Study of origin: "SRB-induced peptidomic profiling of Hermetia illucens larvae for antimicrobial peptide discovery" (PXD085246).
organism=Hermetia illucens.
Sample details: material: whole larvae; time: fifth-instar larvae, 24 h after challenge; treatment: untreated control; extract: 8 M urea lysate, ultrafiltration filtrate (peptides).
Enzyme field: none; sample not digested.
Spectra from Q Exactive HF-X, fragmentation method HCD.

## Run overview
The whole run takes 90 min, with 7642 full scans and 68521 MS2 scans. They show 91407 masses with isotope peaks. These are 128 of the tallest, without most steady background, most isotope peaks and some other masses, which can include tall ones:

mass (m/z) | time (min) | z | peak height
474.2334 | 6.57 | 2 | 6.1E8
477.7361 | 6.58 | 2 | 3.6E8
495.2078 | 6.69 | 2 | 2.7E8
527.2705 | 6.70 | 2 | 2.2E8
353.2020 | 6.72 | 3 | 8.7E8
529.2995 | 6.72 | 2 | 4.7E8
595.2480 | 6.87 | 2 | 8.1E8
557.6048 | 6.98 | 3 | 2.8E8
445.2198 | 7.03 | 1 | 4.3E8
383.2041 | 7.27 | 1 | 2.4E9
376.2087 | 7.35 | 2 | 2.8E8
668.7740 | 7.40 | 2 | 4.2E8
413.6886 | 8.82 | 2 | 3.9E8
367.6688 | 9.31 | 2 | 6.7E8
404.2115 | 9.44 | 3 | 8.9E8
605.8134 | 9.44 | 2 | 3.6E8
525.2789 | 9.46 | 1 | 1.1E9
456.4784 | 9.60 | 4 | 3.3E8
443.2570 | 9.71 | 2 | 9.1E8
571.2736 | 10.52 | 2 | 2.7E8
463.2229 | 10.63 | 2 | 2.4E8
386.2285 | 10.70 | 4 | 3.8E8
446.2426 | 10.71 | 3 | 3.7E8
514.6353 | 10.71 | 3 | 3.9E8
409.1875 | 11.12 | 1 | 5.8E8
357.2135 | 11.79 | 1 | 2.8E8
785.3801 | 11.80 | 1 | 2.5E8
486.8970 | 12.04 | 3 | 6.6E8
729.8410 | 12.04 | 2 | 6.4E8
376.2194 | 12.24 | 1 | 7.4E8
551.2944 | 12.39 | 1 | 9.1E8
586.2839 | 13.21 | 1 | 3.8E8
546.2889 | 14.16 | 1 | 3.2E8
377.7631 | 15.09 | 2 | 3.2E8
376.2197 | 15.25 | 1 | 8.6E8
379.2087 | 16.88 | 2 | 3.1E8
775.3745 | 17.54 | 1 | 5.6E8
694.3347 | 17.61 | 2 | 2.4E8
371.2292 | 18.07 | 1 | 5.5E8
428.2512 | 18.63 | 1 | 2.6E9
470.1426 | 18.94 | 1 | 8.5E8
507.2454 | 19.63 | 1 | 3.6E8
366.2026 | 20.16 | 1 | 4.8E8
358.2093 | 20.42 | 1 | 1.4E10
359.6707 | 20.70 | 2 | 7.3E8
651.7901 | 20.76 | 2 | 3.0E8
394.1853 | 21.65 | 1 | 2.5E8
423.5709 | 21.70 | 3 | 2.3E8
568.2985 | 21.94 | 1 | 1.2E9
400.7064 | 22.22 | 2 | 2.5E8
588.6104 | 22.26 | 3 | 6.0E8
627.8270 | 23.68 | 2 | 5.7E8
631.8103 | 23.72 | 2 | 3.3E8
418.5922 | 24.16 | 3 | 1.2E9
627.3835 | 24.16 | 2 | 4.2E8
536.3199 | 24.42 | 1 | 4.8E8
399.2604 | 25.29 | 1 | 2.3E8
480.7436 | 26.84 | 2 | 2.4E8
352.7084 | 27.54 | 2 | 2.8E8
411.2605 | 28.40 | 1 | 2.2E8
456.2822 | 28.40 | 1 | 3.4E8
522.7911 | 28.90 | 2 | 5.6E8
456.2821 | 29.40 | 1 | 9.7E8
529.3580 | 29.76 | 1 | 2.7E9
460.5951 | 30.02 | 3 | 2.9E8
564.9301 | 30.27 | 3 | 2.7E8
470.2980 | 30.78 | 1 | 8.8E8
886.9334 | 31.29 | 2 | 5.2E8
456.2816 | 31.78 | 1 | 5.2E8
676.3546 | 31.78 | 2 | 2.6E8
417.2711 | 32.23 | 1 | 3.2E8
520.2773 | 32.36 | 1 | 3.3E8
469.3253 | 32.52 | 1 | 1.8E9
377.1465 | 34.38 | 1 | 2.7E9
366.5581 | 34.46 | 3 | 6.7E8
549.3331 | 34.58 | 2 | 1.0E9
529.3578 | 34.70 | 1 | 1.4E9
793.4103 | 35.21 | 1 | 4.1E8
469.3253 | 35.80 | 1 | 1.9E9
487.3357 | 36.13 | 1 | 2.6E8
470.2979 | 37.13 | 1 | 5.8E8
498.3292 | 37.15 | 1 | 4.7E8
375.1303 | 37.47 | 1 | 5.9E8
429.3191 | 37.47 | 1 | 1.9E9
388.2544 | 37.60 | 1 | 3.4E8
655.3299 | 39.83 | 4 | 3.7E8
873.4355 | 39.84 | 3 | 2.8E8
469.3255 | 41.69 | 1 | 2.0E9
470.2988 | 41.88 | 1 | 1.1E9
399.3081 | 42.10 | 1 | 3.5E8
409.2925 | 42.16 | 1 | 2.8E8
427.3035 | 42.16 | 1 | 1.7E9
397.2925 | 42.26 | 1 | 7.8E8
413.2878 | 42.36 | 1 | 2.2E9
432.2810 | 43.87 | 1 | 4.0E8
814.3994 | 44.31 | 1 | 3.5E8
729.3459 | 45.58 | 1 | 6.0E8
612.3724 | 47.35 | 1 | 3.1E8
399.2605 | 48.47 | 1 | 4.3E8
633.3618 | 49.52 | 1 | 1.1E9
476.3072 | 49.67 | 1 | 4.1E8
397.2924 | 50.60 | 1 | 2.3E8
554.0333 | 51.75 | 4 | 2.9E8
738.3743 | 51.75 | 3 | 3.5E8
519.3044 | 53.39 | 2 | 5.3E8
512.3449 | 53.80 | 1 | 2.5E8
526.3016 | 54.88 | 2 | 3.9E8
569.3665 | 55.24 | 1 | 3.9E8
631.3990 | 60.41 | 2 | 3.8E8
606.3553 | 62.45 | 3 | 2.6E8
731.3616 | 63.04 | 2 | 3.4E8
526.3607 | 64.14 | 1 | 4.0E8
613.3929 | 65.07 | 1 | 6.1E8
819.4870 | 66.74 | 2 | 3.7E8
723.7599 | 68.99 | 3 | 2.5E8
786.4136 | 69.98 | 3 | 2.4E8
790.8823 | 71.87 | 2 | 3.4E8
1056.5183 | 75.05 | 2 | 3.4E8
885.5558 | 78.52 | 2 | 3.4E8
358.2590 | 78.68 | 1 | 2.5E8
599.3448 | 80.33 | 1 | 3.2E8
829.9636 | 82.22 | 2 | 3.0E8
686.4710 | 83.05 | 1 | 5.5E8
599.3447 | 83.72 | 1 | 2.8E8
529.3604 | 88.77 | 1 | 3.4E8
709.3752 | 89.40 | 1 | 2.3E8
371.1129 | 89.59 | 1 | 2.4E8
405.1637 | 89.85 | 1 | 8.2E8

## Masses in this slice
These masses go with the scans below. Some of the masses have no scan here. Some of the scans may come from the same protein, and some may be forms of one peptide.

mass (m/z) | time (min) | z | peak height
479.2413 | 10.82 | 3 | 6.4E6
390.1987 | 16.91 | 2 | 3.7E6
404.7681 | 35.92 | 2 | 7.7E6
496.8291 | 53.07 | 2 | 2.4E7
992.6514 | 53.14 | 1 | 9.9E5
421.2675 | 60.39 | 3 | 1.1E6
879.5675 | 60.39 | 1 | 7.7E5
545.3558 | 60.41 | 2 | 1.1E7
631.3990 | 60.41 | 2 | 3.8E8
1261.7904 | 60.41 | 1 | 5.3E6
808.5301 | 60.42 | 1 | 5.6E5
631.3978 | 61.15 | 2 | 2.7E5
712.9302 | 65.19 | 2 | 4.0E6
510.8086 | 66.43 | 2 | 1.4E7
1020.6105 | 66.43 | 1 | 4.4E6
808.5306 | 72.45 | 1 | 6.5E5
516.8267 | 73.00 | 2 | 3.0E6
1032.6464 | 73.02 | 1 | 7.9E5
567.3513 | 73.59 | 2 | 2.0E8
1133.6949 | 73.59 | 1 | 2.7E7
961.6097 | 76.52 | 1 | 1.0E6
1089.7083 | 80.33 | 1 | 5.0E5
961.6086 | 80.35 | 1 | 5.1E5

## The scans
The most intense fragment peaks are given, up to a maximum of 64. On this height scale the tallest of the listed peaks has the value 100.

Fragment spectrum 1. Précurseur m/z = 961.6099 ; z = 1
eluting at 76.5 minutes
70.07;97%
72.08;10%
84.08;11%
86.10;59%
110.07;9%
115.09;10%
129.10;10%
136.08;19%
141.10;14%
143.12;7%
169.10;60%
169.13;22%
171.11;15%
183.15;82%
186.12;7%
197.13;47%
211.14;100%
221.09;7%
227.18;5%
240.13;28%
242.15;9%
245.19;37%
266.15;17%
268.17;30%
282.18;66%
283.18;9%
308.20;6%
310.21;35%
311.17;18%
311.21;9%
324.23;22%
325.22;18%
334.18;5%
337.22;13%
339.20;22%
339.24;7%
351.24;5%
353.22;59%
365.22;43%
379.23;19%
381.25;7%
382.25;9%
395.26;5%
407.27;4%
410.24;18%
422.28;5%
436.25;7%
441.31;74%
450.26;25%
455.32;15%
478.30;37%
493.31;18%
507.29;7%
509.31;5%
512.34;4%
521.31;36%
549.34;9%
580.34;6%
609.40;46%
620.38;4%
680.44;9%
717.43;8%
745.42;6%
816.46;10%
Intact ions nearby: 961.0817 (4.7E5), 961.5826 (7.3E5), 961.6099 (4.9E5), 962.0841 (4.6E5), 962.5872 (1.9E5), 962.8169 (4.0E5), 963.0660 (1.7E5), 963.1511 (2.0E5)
Likeliest peptide: PIAAPAPVLL, 98%
Protein: Cuticle protein 16.5 (HERILL_LOCUS5703, A0A7R8YRB6)
Explained peaks:
* 211.14 = b2
* 70.07 = imm P
* 183.15 = a2
* 441.31 = y4
* 282.18 = b3
* 169.10 = AP internal
* 86.10 = imm L/I
* 353.22 = b4
* 197.13 = PV internal
* 609.40 = y6
* 365.22 = PAPV internal
* 478.30 = PAPVL internal
* 245.19 = y2
* 521.31 = b6
* 310.21 = PVL internal
* 268.17 = APV internal
* 240.13 = AAP internal
* 169.13 = PV-CO internal
* 493.31 = a6
* 311.17 = AAPA internal
* 325.22 = a4
* 266.15 = PAP internal
* 141.10 = AP-CO internal
* 72.08 = imm V
* 680.44 = y7
* 717.43 = b8
* 227.18 = y2-H2O
* 512.34 = y5

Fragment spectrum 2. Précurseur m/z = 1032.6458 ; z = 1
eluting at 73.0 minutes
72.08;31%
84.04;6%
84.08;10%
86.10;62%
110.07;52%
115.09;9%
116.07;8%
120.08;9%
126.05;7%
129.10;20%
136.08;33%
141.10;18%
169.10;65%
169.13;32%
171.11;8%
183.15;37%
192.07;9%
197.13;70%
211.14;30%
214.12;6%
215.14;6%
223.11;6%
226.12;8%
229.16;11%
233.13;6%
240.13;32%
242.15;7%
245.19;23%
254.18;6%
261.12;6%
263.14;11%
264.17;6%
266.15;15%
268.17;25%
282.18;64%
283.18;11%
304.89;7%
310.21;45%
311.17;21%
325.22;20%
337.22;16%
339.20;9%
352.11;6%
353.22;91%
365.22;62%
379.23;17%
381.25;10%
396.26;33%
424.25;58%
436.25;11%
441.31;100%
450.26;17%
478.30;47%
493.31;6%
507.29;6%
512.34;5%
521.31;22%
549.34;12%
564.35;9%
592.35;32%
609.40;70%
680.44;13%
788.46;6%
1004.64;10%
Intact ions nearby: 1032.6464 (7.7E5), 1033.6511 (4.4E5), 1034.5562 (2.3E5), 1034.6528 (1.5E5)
Compared with scan 1, this peptide measures about 71.04 Da heavier. The peaks in common include that scan's y2, y4, y5, y6 and y7. Moved by the same mass: that scan's b2 to 282.18 (b3 here), b3 to 353.22 (b4 here), b4 to 424.25 (b5 here), b6 to 592.35 (b7 here), b8 to 788.46 (b9 here).
Likeliest peptide: APIAAPAPVLL, 99%
Protein: Cuticle protein 16.5 (HERILL_LOCUS5703, A0A7R8YRB6)
Explained peaks:
* 441.31 = y4
* 353.22 = b4
* 197.13 = PV internal
* 609.40 = y6
* 169.10 = b2
* 282.18 = b3
* 86.10 = imm L/I
* 365.22 = PAPV internal
* 424.25 = b5
* 478.30 = PAPVL internal
* 310.21 = PVL internal
* 183.15 = PI-CO internal
* 396.26 = a5
* 240.13 = AAP internal
* 592.35 = b7
* 169.13 = PV-CO internal
* 72.08 = imm V
* 211.14 = PI internal
* 268.17 = APV internal
* 245.19 = y2
* 521.31 = b6
* 311.17 = AAPA internal
* 325.22 = a4
* 141.10 = a2
* 266.15 = PAP internal
* 680.44 = y7
* 381.25 = APVL internal
* 564.35 = a7
* 788.46 = b9
* 493.31 = a6
* 254.18 = a3
* 512.34 = y5

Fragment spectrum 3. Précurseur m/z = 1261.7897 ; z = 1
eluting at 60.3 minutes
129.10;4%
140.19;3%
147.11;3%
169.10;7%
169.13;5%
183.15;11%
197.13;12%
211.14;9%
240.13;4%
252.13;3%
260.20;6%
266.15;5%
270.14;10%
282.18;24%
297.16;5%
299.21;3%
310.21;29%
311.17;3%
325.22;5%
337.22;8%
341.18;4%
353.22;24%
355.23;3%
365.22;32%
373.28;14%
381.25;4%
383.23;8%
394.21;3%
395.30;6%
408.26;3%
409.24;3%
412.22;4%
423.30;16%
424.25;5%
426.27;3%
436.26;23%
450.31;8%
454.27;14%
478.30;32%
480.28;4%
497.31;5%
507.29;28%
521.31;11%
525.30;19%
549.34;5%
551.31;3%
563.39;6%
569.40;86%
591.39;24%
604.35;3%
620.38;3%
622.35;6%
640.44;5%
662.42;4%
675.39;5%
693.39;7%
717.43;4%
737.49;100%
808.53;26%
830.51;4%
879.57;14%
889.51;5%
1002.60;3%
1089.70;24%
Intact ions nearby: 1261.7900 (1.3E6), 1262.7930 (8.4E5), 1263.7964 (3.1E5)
Likeliest peptide: TAPIAAPAPVLLK, 99%
Protein: Cuticle protein 16.5 (HERILL_LOCUS5703, A0A7R8YRB6)
Explained peaks:
* 737.49 = y7
* 569.40 = y5
* 365.22 = PAPV internal
* 478.30 = PAPVL internal
* 310.21 = PVL internal
* 507.29 = b6-H2O
* 808.53 = y8
* 282.18 = API internal
* 353.22 = APIA internal
* 1089.70 = y11
* 591.39 = PAPVLL internal
* 525.30 = b6
* 423.30 = PVLL internal
* 454.27 = b5
* 373.28 = y3
* 879.57 = y9
* 197.13 = PV internal
* 183.15 = PI-CO internal
* 521.31 = PIAAPA internal
* 270.14 = b3
* 211.14 = PI internal
* 383.23 = b4
* 169.10 = AP internal
* 693.39 = b8
* 260.20 = y2
* 622.35 = b7
* 497.31 = a6
* 266.15 = PAP internal
* 169.13 = PV-CO internal
* 640.44 = y6
* 889.51 = b10
* 675.39 = b8-H2O
* 129.10 = y1-H2O
* 240.13 = AAP internal
* 381.25 = APVL internal
* 426.27 = a5
* 604.35 = b7-H2O
* 147.11 = y1
* 355.23 = a4
* 1002.60 = b11
* 311.17 = AAPA internal

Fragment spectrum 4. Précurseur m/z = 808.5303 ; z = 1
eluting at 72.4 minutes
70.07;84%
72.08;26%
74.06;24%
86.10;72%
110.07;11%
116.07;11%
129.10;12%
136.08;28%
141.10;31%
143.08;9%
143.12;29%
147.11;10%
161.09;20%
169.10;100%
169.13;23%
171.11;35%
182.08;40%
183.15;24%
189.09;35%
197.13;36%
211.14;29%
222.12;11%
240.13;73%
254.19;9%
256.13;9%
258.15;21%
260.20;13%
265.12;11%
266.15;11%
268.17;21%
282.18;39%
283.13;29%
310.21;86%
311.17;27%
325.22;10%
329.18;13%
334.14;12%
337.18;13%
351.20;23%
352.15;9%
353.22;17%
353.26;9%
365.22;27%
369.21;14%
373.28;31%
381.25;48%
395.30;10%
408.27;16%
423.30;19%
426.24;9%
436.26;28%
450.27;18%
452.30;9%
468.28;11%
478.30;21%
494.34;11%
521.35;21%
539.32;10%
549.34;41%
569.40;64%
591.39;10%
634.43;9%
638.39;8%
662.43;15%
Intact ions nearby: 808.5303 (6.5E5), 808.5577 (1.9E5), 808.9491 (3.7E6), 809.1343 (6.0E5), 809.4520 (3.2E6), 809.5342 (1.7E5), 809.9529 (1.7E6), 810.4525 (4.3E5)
Against scan 3, the neutral mass is about 453.26 Da lighter. The peaks in common include that scan's y1, y2, y3 and y5. Shifted by that mass: that scan's b7 to 169.10 (b2 here), b8 to 240.13 (b3 here), b10 to 436.26 (b5 here), b11 to 549.34 (b6 here).
Likeliest peptide: APAPVLLK, 99%
Protein: Cuticle protein 16.5 (HERILL_LOCUS5703, A0A7R8YRB6)
Explained peaks:
* 169.10 = b2
* 310.21 = PVL internal
* 70.07 = imm P
* 240.13 = b3
* 86.10 = imm L/I
* 569.40 = y5
* 381.25 = APVL internal
* 549.34 = b6
* 373.28 = y3
* 141.10 = a2
* 436.26 = b5
* 365.22 = PAPV internal
* 72.08 = imm V
* 478.30 = PAPVL internal
* 521.35 = a6
* 268.17 = APV internal
* 423.30 = PVLL internal
* 662.43 = b7
* 260.20 = y2
* 337.18 = b4
* 129.10 = y1-H2O
* 266.15 = PAP internal
* 147.11 = y1
* 591.39 = PAPVLL internal
* 634.43 = a7
Looks chimeric with: AVSAPIVASVAPAISTY [z=2] - b2 171.11, y1 182.08, b3 258.15, y2 283.13, b4 329.18, b5 426.24, b6 539.32, b7 638.39

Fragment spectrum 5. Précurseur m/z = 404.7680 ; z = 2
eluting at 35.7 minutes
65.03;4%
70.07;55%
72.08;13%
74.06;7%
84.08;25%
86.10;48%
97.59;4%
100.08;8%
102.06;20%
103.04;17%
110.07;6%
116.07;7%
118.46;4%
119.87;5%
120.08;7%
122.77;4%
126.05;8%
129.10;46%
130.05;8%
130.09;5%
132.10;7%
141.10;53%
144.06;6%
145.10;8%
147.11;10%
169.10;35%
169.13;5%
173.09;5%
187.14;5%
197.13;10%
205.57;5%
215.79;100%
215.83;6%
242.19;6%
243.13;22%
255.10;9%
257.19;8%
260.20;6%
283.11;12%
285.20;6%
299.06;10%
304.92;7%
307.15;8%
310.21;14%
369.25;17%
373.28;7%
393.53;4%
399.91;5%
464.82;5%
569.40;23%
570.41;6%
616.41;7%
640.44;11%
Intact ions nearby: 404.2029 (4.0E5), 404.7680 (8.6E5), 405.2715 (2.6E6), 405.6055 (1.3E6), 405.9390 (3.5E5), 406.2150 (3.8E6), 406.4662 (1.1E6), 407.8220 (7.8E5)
The same neutral mass as scan 4, in a different charge state, but 37 min earlier. Recurring here: scan 4's b2, y1, y2, y3 and y5.
Likeliest peptide: APAPVLLK, 99%
Protein: Cuticle protein 16.5 (HERILL_LOCUS5703, A0A7R8YRB6)
Explained peaks:
* 70.07 = imm P
* 141.10 = a2
* 86.10 = imm L/I
* 129.10 = y1-H2O
* 169.10 = b2
* 84.08 = imm K-NH3
* 569.40 = y5
* 369.25 = y7++
* 310.21 = PVL internal
* 72.08 = imm V
* 640.44 = y6
* 147.11 = y1
* 373.28 = y3
* 260.20 = y2
* 285.20 = y5++
* 242.19 = y2-H2O
* 130.09 = y1-NH3

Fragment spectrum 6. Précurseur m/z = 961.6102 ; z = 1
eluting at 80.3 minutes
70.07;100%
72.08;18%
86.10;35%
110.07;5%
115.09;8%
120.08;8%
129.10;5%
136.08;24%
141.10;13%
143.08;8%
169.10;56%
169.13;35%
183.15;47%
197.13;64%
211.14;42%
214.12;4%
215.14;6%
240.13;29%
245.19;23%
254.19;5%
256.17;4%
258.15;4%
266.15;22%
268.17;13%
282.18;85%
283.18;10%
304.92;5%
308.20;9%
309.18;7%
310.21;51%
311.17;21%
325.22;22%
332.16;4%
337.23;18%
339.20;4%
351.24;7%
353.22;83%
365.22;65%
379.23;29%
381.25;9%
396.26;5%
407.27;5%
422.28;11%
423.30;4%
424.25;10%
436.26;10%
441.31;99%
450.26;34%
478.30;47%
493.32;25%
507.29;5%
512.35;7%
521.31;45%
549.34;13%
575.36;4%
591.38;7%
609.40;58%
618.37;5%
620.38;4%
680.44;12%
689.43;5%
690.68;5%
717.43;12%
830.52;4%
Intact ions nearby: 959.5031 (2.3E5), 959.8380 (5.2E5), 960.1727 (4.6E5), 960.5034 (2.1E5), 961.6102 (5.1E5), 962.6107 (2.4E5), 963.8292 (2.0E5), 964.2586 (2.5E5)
Same precursor as scan 1, but 4 min later. Recurring here: that scan's b4, b6, b8, y2, y4, y5, y6 and y7.
Likeliest peptide: PIAAPAPVLL, 99%
Protein: Cuticle protein 16.5 (HERILL_LOCUS5703, A0A7R8YRB6)
Explained peaks:
* 70.07 = imm P
* 441.31 = y4
* 282.18 = b3
* 353.22 = b4
* 365.22 = PAPV internal
* 197.13 = PV internal
* 609.40 = y6
* 169.10 = AP internal
* 310.21 = PVL internal
* 478.30 = PAPVL internal
* 183.15 = a2
* 521.31 = b6
* 211.14 = b2
* 169.13 = PV-CO internal
* 86.10 = imm L/I
* 240.13 = AAP internal
* 493.32 = a6
* 245.19 = y2
* 266.15 = PAP internal
* 325.22 = a4
* 311.17 = AAPA internal
* 72.08 = imm V
* 268.17 = APV internal
* 141.10 = AP-CO internal
* 680.44 = y7
* 717.43 = b8
* 381.25 = APVL internal
* 115.09 = AA-CO internal
* 143.08 = AA internal
* 512.35 = y5
* 689.43 = a8
* 618.37 = b7
* 254.19 = a3
* 830.52 = b9
* 256.17 = IAA internal
* 423.30 = y4-H2O

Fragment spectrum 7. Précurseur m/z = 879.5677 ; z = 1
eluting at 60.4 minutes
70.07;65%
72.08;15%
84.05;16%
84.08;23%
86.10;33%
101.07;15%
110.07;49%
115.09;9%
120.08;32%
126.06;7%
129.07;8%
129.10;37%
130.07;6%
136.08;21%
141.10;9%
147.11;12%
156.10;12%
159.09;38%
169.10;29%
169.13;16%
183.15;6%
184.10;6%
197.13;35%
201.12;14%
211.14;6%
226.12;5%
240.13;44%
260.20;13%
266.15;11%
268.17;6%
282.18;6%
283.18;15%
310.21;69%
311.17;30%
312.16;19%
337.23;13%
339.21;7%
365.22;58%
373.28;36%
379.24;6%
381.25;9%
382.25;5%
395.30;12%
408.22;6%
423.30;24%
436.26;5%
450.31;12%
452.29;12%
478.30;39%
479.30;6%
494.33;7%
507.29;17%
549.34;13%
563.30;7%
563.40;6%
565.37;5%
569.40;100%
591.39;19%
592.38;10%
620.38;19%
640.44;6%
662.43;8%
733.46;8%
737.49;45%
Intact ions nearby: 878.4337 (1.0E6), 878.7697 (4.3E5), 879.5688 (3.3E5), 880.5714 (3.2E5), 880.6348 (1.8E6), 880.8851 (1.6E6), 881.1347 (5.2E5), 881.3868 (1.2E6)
Relative to scan 4, this peptide measures about 71.04 Da heavier. The peaks in common include that scan's y1, y2, y3 and y5. Moved by the same mass: scan 4's b2 to 240.13 (b3 here), b3 to 311.17 (b4 here), b5 to 507.29 (b6 here), b6 to 620.38 (b7 here), b7 to 733.46 (b8 here).
Likeliest peptide: AAPAPVLLK, 99%
Protein: Cuticle protein 16.5 (HERILL_LOCUS5703, A0A7R8YRB6)
Explained peaks:
* 569.40 = y5
* 310.21 = PVL internal
* 70.07 = imm P
* 365.22 = PAPV internal
* 737.49 = y7
* 240.13 = b3
* 478.30 = PAPVL internal
* 129.10 = y1-H2O
* 373.28 = y3
* 86.10 = imm L/I
* 311.17 = b4
* 423.30 = PVLL internal
* 84.08 = imm K-NH3
* 591.39 = PAPVLL internal
* 620.38 = b7
* 507.29 = b6
* 72.08 = imm V
* 283.18 = a4
* 260.20 = y2
* 147.11 = y1
* 266.15 = PAP internal
* 592.38 = a7
* 381.25 = APVL internal
* 115.09 = a2
* 733.46 = b8
* 479.30 = a6
* 268.17 = APV internal
* 640.44 = y6

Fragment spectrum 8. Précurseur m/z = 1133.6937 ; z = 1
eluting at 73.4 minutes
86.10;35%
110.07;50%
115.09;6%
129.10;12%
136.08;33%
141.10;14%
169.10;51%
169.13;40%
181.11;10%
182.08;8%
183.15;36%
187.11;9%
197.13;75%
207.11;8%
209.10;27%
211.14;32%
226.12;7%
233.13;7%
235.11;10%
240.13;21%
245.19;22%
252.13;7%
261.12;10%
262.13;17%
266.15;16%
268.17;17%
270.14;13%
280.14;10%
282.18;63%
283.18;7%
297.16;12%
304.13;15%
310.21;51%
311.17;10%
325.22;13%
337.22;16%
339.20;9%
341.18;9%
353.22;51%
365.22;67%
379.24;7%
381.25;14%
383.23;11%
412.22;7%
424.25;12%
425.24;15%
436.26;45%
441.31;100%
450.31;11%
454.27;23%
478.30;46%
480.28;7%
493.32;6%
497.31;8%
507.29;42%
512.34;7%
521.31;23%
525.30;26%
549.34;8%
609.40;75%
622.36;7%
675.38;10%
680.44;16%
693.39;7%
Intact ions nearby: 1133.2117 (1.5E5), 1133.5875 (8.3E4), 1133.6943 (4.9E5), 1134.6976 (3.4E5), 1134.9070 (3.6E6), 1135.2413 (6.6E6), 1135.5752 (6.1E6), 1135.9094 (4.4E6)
Relative to scan 2, this peptide measures about 101.05 Da heavier. Recurring here: scan 2's y2, y4, y5, y6 and y7. Moved by the same mass: scan 2's b2 to 270.14 (b3 here), b3 to 383.23 (b4 here), b4 to 454.27 (b5 here), b5 to 525.30 (b6 here), b7 to 693.39 (b8 here).
Likeliest peptide: TAPIAAPAPVLL, 99%
Protein: Cuticle protein 16.5 (HERILL_LOCUS5703, A0A7R8YRB6)
Explained peaks:
* 441.31 = y4
* 609.40 = y6
* 365.22 = PAPV internal
* 282.18 = API internal
* 310.21 = PVL internal
* 353.22 = APIA internal
* 478.30 = PAPVL internal
* 507.29 = b6-H2O
* 86.10 = imm L/I
* 525.30 = b6
* 454.27 = b5
* 521.31 = PIAAPA internal
* 245.19 = y2
* 240.13 = AAP internal
* 268.17 = APV internal
* 680.44 = y7
* 266.15 = PAP internal
* 381.25 = APVL internal
* 270.14 = b3
* 383.23 = b4
* 311.17 = AAPA internal
* 675.38 = b8-H2O
* 497.31 = a6
* 693.39 = b8
* 512.34 = y5

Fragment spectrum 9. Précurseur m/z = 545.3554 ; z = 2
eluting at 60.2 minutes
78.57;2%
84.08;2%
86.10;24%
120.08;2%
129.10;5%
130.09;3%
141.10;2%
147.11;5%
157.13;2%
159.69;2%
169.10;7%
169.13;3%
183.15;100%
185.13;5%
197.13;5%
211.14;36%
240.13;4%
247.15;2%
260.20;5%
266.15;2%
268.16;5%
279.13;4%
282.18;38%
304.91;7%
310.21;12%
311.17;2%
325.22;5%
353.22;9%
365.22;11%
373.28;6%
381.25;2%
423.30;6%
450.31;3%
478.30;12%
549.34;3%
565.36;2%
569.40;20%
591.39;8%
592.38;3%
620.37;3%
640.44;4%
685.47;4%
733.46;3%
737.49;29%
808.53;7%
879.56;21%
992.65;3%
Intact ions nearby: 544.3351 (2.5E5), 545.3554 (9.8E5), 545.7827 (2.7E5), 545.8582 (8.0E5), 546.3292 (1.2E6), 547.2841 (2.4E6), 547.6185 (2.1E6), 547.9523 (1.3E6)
Against scan 6, the neutral mass is about 128.09 Da heavier. The peaks in common include scan 6's b2, b3 and b4. Moved by the same mass: scan 6's y2 to 373.28 (y3 here), y4 to 569.40 (y5 here), y5 to 640.44 (y6 here), y6 to 737.49 (y7 here), y7 to 808.53 (y8 here).
Likeliest peptide: PIAAPAPVLLK, 99%
Protein: Cuticle protein 16.5 (HERILL_LOCUS5703, A0A7R8YRB6)
Explained peaks:
* 183.15 = a2
* 282.18 = b3
* 211.14 = b2
* 737.49 = y7
* 86.10 = imm L/I
* 879.56 = y9
* 569.40 = y5
* 478.30 = PAPVL internal
* 310.21 = PVL internal
* 365.22 = PAPV internal
* 353.22 = b4
* 591.39 = PAPVLL internal
* 808.53 = y8
* 169.10 = AP internal
* 373.28 = y3
* 423.30 = PVLL internal
* 325.22 = a4
* 147.11 = y1
* 268.16 = APV internal
* 129.10 = y1-H2O
* 185.13 = IA internal
* 260.20 = y2
* 197.13 = PV internal
* 240.13 = AAP internal
* 640.44 = y6
* 130.09 = y1-NH3
* 169.13 = PV-CO internal
* 992.65 = y10
* 311.17 = AAPA internal
* 157.13 = IA-CO internal
* 84.08 = imm K-NH3
* 141.10 = AP-CO internal
* 266.15 = PAP internal

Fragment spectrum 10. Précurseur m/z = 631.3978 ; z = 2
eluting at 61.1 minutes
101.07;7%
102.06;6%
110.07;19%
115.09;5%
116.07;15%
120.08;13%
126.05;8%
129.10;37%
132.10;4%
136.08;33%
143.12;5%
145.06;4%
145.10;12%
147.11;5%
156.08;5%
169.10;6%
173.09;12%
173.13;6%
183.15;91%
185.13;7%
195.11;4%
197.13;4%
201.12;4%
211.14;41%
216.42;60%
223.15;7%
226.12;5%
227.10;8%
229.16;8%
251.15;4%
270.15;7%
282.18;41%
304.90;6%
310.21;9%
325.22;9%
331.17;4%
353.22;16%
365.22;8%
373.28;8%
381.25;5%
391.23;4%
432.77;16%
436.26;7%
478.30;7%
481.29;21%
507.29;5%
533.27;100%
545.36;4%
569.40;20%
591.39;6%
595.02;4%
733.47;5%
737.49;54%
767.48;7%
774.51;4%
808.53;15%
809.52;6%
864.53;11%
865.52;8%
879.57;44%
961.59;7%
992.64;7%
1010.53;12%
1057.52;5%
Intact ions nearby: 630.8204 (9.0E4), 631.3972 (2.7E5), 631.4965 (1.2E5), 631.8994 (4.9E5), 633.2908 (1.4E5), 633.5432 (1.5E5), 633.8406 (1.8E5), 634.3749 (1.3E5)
Same neutral mass as scan 3, in a different charge state. The peaks in common include scan 3's b3, y1, y3, y5, y7, y8 and y9.
Likeliest peptide: TAPIAAPAPVLLK, 99%
Protein: Cuticle protein 16.5 (HERILL_LOCUS5703, A0A7R8YRB6)
Explained peaks:
* 737.49 = y7
* 879.57 = y9
* 282.18 = API internal
* 129.10 = y1-H2O
* 569.40 = y5
* 353.22 = APIA internal
* 808.53 = y8
* 145.10 = a2
* 173.09 = b2
* 365.22 = b4-H2O
* 373.28 = y3
* 270.15 = b3
* 478.30 = PAPVL internal
* 992.64 = y10
* 436.26 = b5-H2O
* 591.39 = PAPVLL internal
* 381.25 = APVL internal
* 507.29 = b6-H2O
* 147.11 = y1
* 545.36 = y11++

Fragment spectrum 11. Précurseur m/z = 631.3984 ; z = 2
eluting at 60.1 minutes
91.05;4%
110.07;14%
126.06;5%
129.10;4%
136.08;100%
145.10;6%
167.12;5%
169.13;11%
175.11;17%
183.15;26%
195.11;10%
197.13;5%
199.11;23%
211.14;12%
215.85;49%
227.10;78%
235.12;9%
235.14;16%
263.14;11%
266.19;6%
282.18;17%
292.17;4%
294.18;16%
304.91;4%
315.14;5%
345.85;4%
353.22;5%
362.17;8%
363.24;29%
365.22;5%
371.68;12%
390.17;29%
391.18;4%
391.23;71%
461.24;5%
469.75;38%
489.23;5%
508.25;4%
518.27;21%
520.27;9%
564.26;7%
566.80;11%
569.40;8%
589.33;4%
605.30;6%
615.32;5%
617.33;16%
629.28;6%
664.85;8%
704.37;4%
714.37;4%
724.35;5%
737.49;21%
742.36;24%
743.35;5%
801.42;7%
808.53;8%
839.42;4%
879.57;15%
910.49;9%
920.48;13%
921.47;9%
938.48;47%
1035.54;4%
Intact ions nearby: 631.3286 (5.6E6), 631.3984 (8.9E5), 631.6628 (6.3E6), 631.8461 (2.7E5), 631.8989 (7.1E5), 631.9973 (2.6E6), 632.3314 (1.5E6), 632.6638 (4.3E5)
The same neutral mass as scan 3, in a different charge state and at about the same time. The peaks in common include that scan's y5, y7, y8 and y9.
Likeliest peptide: TAPIAAPAPVLLK, 90%
Protein: Cuticle protein 16.5 (HERILL_LOCUS5703, A0A7R8YRB6)
Explained peaks:
* 737.49 = y7
* 879.57 = y9
* 808.53 = y8
* 569.40 = y5
* 145.10 = a2
* 365.22 = b4-H2O
* 129.10 = y1-H2O
Looks chimeric with: HPEGAHLPVPPPVPEYVG [z=3] - y2 175.11, b2 235.12, y5 564.26, b6 629.28, b7 742.36, b8 839.42, b9 938.48, b10 1035.54

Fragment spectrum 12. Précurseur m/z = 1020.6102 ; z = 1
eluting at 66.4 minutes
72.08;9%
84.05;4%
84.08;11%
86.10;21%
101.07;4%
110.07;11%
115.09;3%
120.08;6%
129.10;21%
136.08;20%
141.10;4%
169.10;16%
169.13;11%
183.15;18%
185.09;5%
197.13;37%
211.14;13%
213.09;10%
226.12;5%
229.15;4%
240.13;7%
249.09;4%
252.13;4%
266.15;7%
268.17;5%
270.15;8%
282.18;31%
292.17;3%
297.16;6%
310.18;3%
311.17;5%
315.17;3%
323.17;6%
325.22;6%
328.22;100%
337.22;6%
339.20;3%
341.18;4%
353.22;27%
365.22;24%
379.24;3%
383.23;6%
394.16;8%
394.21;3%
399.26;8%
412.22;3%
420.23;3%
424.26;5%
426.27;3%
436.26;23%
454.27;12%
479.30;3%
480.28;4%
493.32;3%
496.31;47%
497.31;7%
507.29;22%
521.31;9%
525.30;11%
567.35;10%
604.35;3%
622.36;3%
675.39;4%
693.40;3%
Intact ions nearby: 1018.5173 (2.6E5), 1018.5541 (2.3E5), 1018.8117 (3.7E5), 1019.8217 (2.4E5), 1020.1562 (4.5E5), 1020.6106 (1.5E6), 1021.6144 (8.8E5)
Compared with scan 8, this peptide measures about 113.08 Da lighter. The peaks in common include that scan's b3, b4, b5, b6 and b8. Moved by the same mass: scan 8's y4 to 328.22 (y3 here), y5 to 399.26 (y4 here), y6 to 496.31 (y5 here), y7 to 567.35 (y6 here).
Likeliest peptide: TAPIAAPAPVL, 99%
Protein: Cuticle protein 16.5 (HERILL_LOCUS5703, A0A7R8YRB6)
Explained peaks:
* 328.22 = y3
* 496.31 = y5
* 197.13 = PV internal
* 282.18 = API internal
* 353.22 = APIA internal
* 365.22 = PAPV internal
* 436.26 = b5-H2O
* 507.29 = b6-H2O
* 86.10 = imm L/I
* 183.15 = PI-CO internal
* 169.10 = AP internal
* 211.14 = PI internal
* 454.27 = b5
* 169.13 = PV-CO internal
* 525.30 = b6
* 567.35 = y6
* 521.31 = PIAAPA internal
* 72.08 = imm V
* 399.26 = y4
* 270.15 = b3
* 266.15 = PAP internal
* 497.31 = a6
* 240.13 = AAP internal
* 383.23 = b4
* 311.17 = AAPA internal
* 268.17 = APV internal
* 141.10 = AP-CO internal
* 675.39 = b8-H2O
* 693.40 = b8
* 426.27 = a5
* 604.35 = b7-H2O
* 622.36 = b7

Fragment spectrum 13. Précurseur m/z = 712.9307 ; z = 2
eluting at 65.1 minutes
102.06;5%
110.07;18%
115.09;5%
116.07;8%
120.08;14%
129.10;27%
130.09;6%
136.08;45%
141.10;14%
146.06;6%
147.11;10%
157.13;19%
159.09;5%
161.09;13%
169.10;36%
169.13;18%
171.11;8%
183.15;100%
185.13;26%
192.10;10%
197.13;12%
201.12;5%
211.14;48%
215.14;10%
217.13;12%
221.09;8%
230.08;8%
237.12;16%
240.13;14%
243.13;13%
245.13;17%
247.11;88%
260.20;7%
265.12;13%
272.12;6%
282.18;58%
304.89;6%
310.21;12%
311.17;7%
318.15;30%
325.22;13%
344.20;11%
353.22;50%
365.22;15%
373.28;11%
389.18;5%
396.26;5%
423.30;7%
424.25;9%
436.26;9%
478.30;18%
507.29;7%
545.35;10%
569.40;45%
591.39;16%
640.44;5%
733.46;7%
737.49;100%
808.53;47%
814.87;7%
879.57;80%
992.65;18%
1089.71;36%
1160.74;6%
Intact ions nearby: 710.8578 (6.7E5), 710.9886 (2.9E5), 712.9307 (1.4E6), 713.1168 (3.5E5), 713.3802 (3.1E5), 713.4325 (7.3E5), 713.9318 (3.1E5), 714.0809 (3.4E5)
Compared with scan 3, this peptide measures about 163.06 Da heavier. Shared peaks include that scan's y2, y3, y5, y6, y7, y8, y9 and y11.
Likeliest peptide: YTAPIAAPAPVLLK, 99%
Protein: Cuticle protein 16.5 (HERILL_LOCUS5703, A0A7R8YRB6)
Explained peaks:
* 737.49 = y7
* 183.15 = PI-CO internal
* 247.11 = b2-H2O
* 879.57 = y9
* 282.18 = API internal
* 353.22 = APIA internal
* 211.14 = PI internal
* 808.53 = y8
* 569.40 = y5
* 136.08 = imm Y
* 1089.71 = y11
* 169.10 = AP internal
* 318.15 = b3-H2O
* 129.10 = y1-H2O
* 185.13 = IA internal
* 157.13 = IA-CO internal
* 169.13 = PV-CO internal
* 478.30 = PAPVL internal
* 992.65 = y10
* 237.12 = a2
* 591.39 = PAPVLL internal
* 365.22 = PAPV internal
* 141.10 = AP-CO internal
* 240.13 = AAP internal
* 265.12 = b2
* 197.13 = PV internal
* 310.21 = PVL internal
* 373.28 = y3
* 147.11 = y1
* 545.35 = y11++
* 311.17 = AAPA internal
* 423.30 = PVLL internal
* 260.20 = y2
* 130.09 = y1-NH3
* 1160.74 = y12
* 640.44 = y6
* 396.26 = y8-NH3++

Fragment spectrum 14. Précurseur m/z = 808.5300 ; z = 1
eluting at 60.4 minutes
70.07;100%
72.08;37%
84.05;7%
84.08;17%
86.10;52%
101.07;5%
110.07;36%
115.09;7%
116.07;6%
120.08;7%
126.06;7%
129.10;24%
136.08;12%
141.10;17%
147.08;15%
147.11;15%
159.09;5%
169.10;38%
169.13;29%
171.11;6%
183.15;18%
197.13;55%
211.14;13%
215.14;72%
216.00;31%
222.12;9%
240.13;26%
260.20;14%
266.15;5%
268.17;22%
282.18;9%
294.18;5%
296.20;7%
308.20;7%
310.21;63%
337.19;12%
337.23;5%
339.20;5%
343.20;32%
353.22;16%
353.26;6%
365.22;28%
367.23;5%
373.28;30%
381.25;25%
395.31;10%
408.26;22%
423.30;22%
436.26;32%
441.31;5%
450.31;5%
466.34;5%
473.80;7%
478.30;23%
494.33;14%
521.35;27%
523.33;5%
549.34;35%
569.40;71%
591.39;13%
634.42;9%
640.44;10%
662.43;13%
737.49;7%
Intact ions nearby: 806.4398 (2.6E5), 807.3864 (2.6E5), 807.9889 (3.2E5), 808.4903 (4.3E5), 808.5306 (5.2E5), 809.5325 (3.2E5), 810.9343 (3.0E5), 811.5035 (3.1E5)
Same precursor as scan 4, but 12 min earlier. Shared peaks include that scan's b4, b5, b6, b7, y1, y2, y3 and y5.
Likeliest peptide: APAPVLLK, 99%
Protein: Cuticle protein 16.5 (HERILL_LOCUS5703, A0A7R8YRB6)
Explained peaks:
* 70.07 = imm P
* 569.40 = y5
* 310.21 = PVL internal
* 86.10 = imm L/I
* 169.10 = b2
* 72.08 = imm V
* 549.34 = b6
* 436.26 = b5
* 373.28 = y3
* 365.22 = PAPV internal
* 521.35 = a6
* 240.13 = b3
* 381.25 = APVL internal
* 129.10 = y1-H2O
* 478.30 = PAPVL internal
* 423.30 = PVLL internal
* 408.26 = a5
* 268.17 = APV internal
* 84.08 = imm K-NH3
* 141.10 = a2
* 147.11 = y1
* 260.20 = y2
* 591.39 = PAPVLL internal
* 662.43 = b7
* 337.19 = b4
* 640.44 = y6
* 737.49 = y7
* 266.15 = PAP internal

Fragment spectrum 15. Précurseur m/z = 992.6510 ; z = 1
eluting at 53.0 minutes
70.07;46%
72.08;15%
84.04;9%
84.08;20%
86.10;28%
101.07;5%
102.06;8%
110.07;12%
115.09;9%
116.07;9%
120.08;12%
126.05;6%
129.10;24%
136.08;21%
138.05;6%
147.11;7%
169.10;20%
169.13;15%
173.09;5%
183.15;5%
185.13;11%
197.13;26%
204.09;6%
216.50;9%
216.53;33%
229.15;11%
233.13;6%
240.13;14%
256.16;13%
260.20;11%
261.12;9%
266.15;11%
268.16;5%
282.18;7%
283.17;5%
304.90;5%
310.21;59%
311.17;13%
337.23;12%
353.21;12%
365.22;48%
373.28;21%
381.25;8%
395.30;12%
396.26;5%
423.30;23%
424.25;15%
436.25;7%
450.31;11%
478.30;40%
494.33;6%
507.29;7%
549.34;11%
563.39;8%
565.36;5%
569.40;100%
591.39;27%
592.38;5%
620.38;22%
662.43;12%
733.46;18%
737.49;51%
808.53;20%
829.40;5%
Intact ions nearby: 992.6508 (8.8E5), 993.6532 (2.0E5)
Relative to scan 9, the neutral mass is about 97.05 Da lighter. The peaks in common include that scan's y1, y2, y3, y5, y7 and y8. Shifted by that mass: that scan's b3 to 185.13 (b2 here), b4 to 256.16 (b3 here).
Likeliest peptide: IAAPAPVLLK, 99%
Protein: Cuticle protein 16.5 (HERILL_LOCUS5703, A0A7R8YRB6)
Explained peaks:
* 569.40 = y5
* 310.21 = PVL internal
* 737.49 = y7
* 365.22 = PAPV internal
* 70.07 = imm P
* 478.30 = PAPVL internal
* 86.10 = imm L/I
* 591.39 = PAPVLL internal
* 129.10 = y1-H2O
* 423.30 = PVLL internal
* 620.38 = b7
* 373.28 = y3
* 808.53 = y8
* 84.08 = imm K-NH3
* 733.46 = b8
* 72.08 = imm V
* 424.25 = b5
* 240.13 = AAP internal
* 311.17 = AAPA internal
* 256.16 = b3
* 353.21 = b4
* 185.13 = b2
* 260.20 = y2
* 266.15 = PAP internal
* 381.25 = APVL internal
* 147.11 = y1
* 592.38 = a7
* 396.26 = a5
* 268.16 = APV internal

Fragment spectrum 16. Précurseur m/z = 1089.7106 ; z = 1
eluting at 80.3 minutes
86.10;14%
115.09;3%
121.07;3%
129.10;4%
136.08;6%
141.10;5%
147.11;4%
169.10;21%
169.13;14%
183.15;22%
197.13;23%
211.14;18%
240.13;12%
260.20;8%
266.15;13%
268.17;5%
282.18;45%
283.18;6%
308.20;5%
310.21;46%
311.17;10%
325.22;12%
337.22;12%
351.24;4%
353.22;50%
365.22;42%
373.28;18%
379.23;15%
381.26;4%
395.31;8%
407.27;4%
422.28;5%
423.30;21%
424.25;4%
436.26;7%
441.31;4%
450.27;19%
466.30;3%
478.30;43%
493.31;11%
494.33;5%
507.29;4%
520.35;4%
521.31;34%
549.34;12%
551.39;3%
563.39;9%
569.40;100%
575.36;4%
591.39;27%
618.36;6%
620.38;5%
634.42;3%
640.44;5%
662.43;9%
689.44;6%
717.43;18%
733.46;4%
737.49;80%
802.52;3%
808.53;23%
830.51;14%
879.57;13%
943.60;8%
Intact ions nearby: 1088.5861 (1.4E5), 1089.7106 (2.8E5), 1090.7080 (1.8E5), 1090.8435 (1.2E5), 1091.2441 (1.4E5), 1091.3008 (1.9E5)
Same neutral mass as scan 9, in a different charge state, but 20 min later. The peaks in common include scan 9's y1, y2, y3, y5, y6, y7, y8 and y9.
Likeliest peptide: PIAAPAPVLLK, 90%
Protein: Cuticle protein 16.5 (HERILL_LOCUS5703, A0A7R8YRB6)
Explained peaks:
* 569.40 = y5
* 737.49 = y7
* 353.22 = b4
* 310.21 = PVL internal
* 282.18 = b3
* 478.30 = PAPVL internal
* 365.22 = PAPV internal
* 521.31 = b6
* 591.39 = PAPVLL internal
* 197.13 = PV internal
* 808.53 = y8
* 183.15 = a2
* 169.10 = AP internal
* 423.30 = PVLL internal
* 450.27 = b5
* 211.14 = b2
* 717.43 = b8
* 373.28 = y3
* 830.51 = b9
* 86.10 = imm L/I
* 169.13 = PV-CO internal
* 266.15 = PAP internal
* 879.57 = y9
* 240.13 = AAP internal
* 325.22 = a4
* 493.31 = a6
* 311.17 = AAPA internal
* 260.20 = y2
* 943.60 = b10
* 689.44 = a8
* 618.36 = b7
* 640.44 = y6
* 268.17 = APV internal
* 422.28 = a5
* 141.10 = AP-CO internal
* 147.11 = y1
* 129.10 = y1-H2O
* 802.52 = a9

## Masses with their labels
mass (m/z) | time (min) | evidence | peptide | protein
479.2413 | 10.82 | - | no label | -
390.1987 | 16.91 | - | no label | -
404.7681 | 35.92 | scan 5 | APAPVLLK | Cuticle protein 16.5 (A0A7R8YRB6)
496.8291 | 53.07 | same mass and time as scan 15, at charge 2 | IAAPAPVLLK | Cuticle protein 16.5 (A0A7R8YRB6)
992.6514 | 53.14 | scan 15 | IAAPAPVLLK | Cuticle protein 16.5 (A0A7R8YRB6)
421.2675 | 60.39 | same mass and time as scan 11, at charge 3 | TAPIAAPAPVLLK | Cuticle protein 16.5 (A0A7R8YRB6)
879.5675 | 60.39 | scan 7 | AAPAPVLLK | Cuticle protein 16.5 (A0A7R8YRB6)
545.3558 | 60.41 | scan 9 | PIAAPAPVLLK | Cuticle protein 16.5 (A0A7R8YRB6)
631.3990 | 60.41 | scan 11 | TAPIAAPAPVLLK | Cuticle protein 16.5 (A0A7R8YRB6)
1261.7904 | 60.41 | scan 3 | TAPIAAPAPVLLK | Cuticle protein 16.5 (A0A7R8YRB6)
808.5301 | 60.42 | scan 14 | APAPVLLK | Cuticle protein 16.5 (A0A7R8YRB6)
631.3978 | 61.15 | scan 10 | TAPIAAPAPVLLK | Cuticle protein 16.5 (A0A7R8YRB6)
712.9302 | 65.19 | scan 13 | YTAPIAAPAPVLLK | Cuticle protein 16.5 (A0A7R8YRB6)
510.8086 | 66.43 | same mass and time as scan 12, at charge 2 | TAPIAAPAPVL | Cuticle protein 16.5 (A0A7R8YRB6)
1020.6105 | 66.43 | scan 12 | TAPIAAPAPVL | Cuticle protein 16.5 (A0A7R8YRB6)
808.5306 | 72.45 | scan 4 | APAPVLLK | Cuticle protein 16.5 (A0A7R8YRB6)
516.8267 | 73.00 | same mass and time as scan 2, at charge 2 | APIAAPAPVLL | Cuticle protein 16.5 (A0A7R8YRB6)
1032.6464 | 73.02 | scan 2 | APIAAPAPVLL | Cuticle protein 16.5 (A0A7R8YRB6)
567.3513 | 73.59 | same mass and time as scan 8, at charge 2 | TAPIAAPAPVLL | Cuticle protein 16.5 (A0A7R8YRB6)
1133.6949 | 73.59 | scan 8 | TAPIAAPAPVLL | Cuticle protein 16.5 (A0A7R8YRB6)
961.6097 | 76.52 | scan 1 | PIAAPAPVLL | Cuticle protein 16.5 (A0A7R8YRB6)
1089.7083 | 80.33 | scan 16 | PIAAPAPVLLK | Cuticle protein 16.5 (A0A7R8YRB6)
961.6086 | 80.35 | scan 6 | PIAAPAPVLL | Cuticle protein 16.5 (A0A7R8YRB6)

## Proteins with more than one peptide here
- Scans 1, 2, 3, 4, 5, 6, 7, 8, 9, 10, 11, 12, 13, 14, 15 and 16: 10 peptides of Cuticle protein 16.5 (HERILL_LOCUS5703, A0A7R8YRB6). These scans cover residues 116-129 of its 129 residues.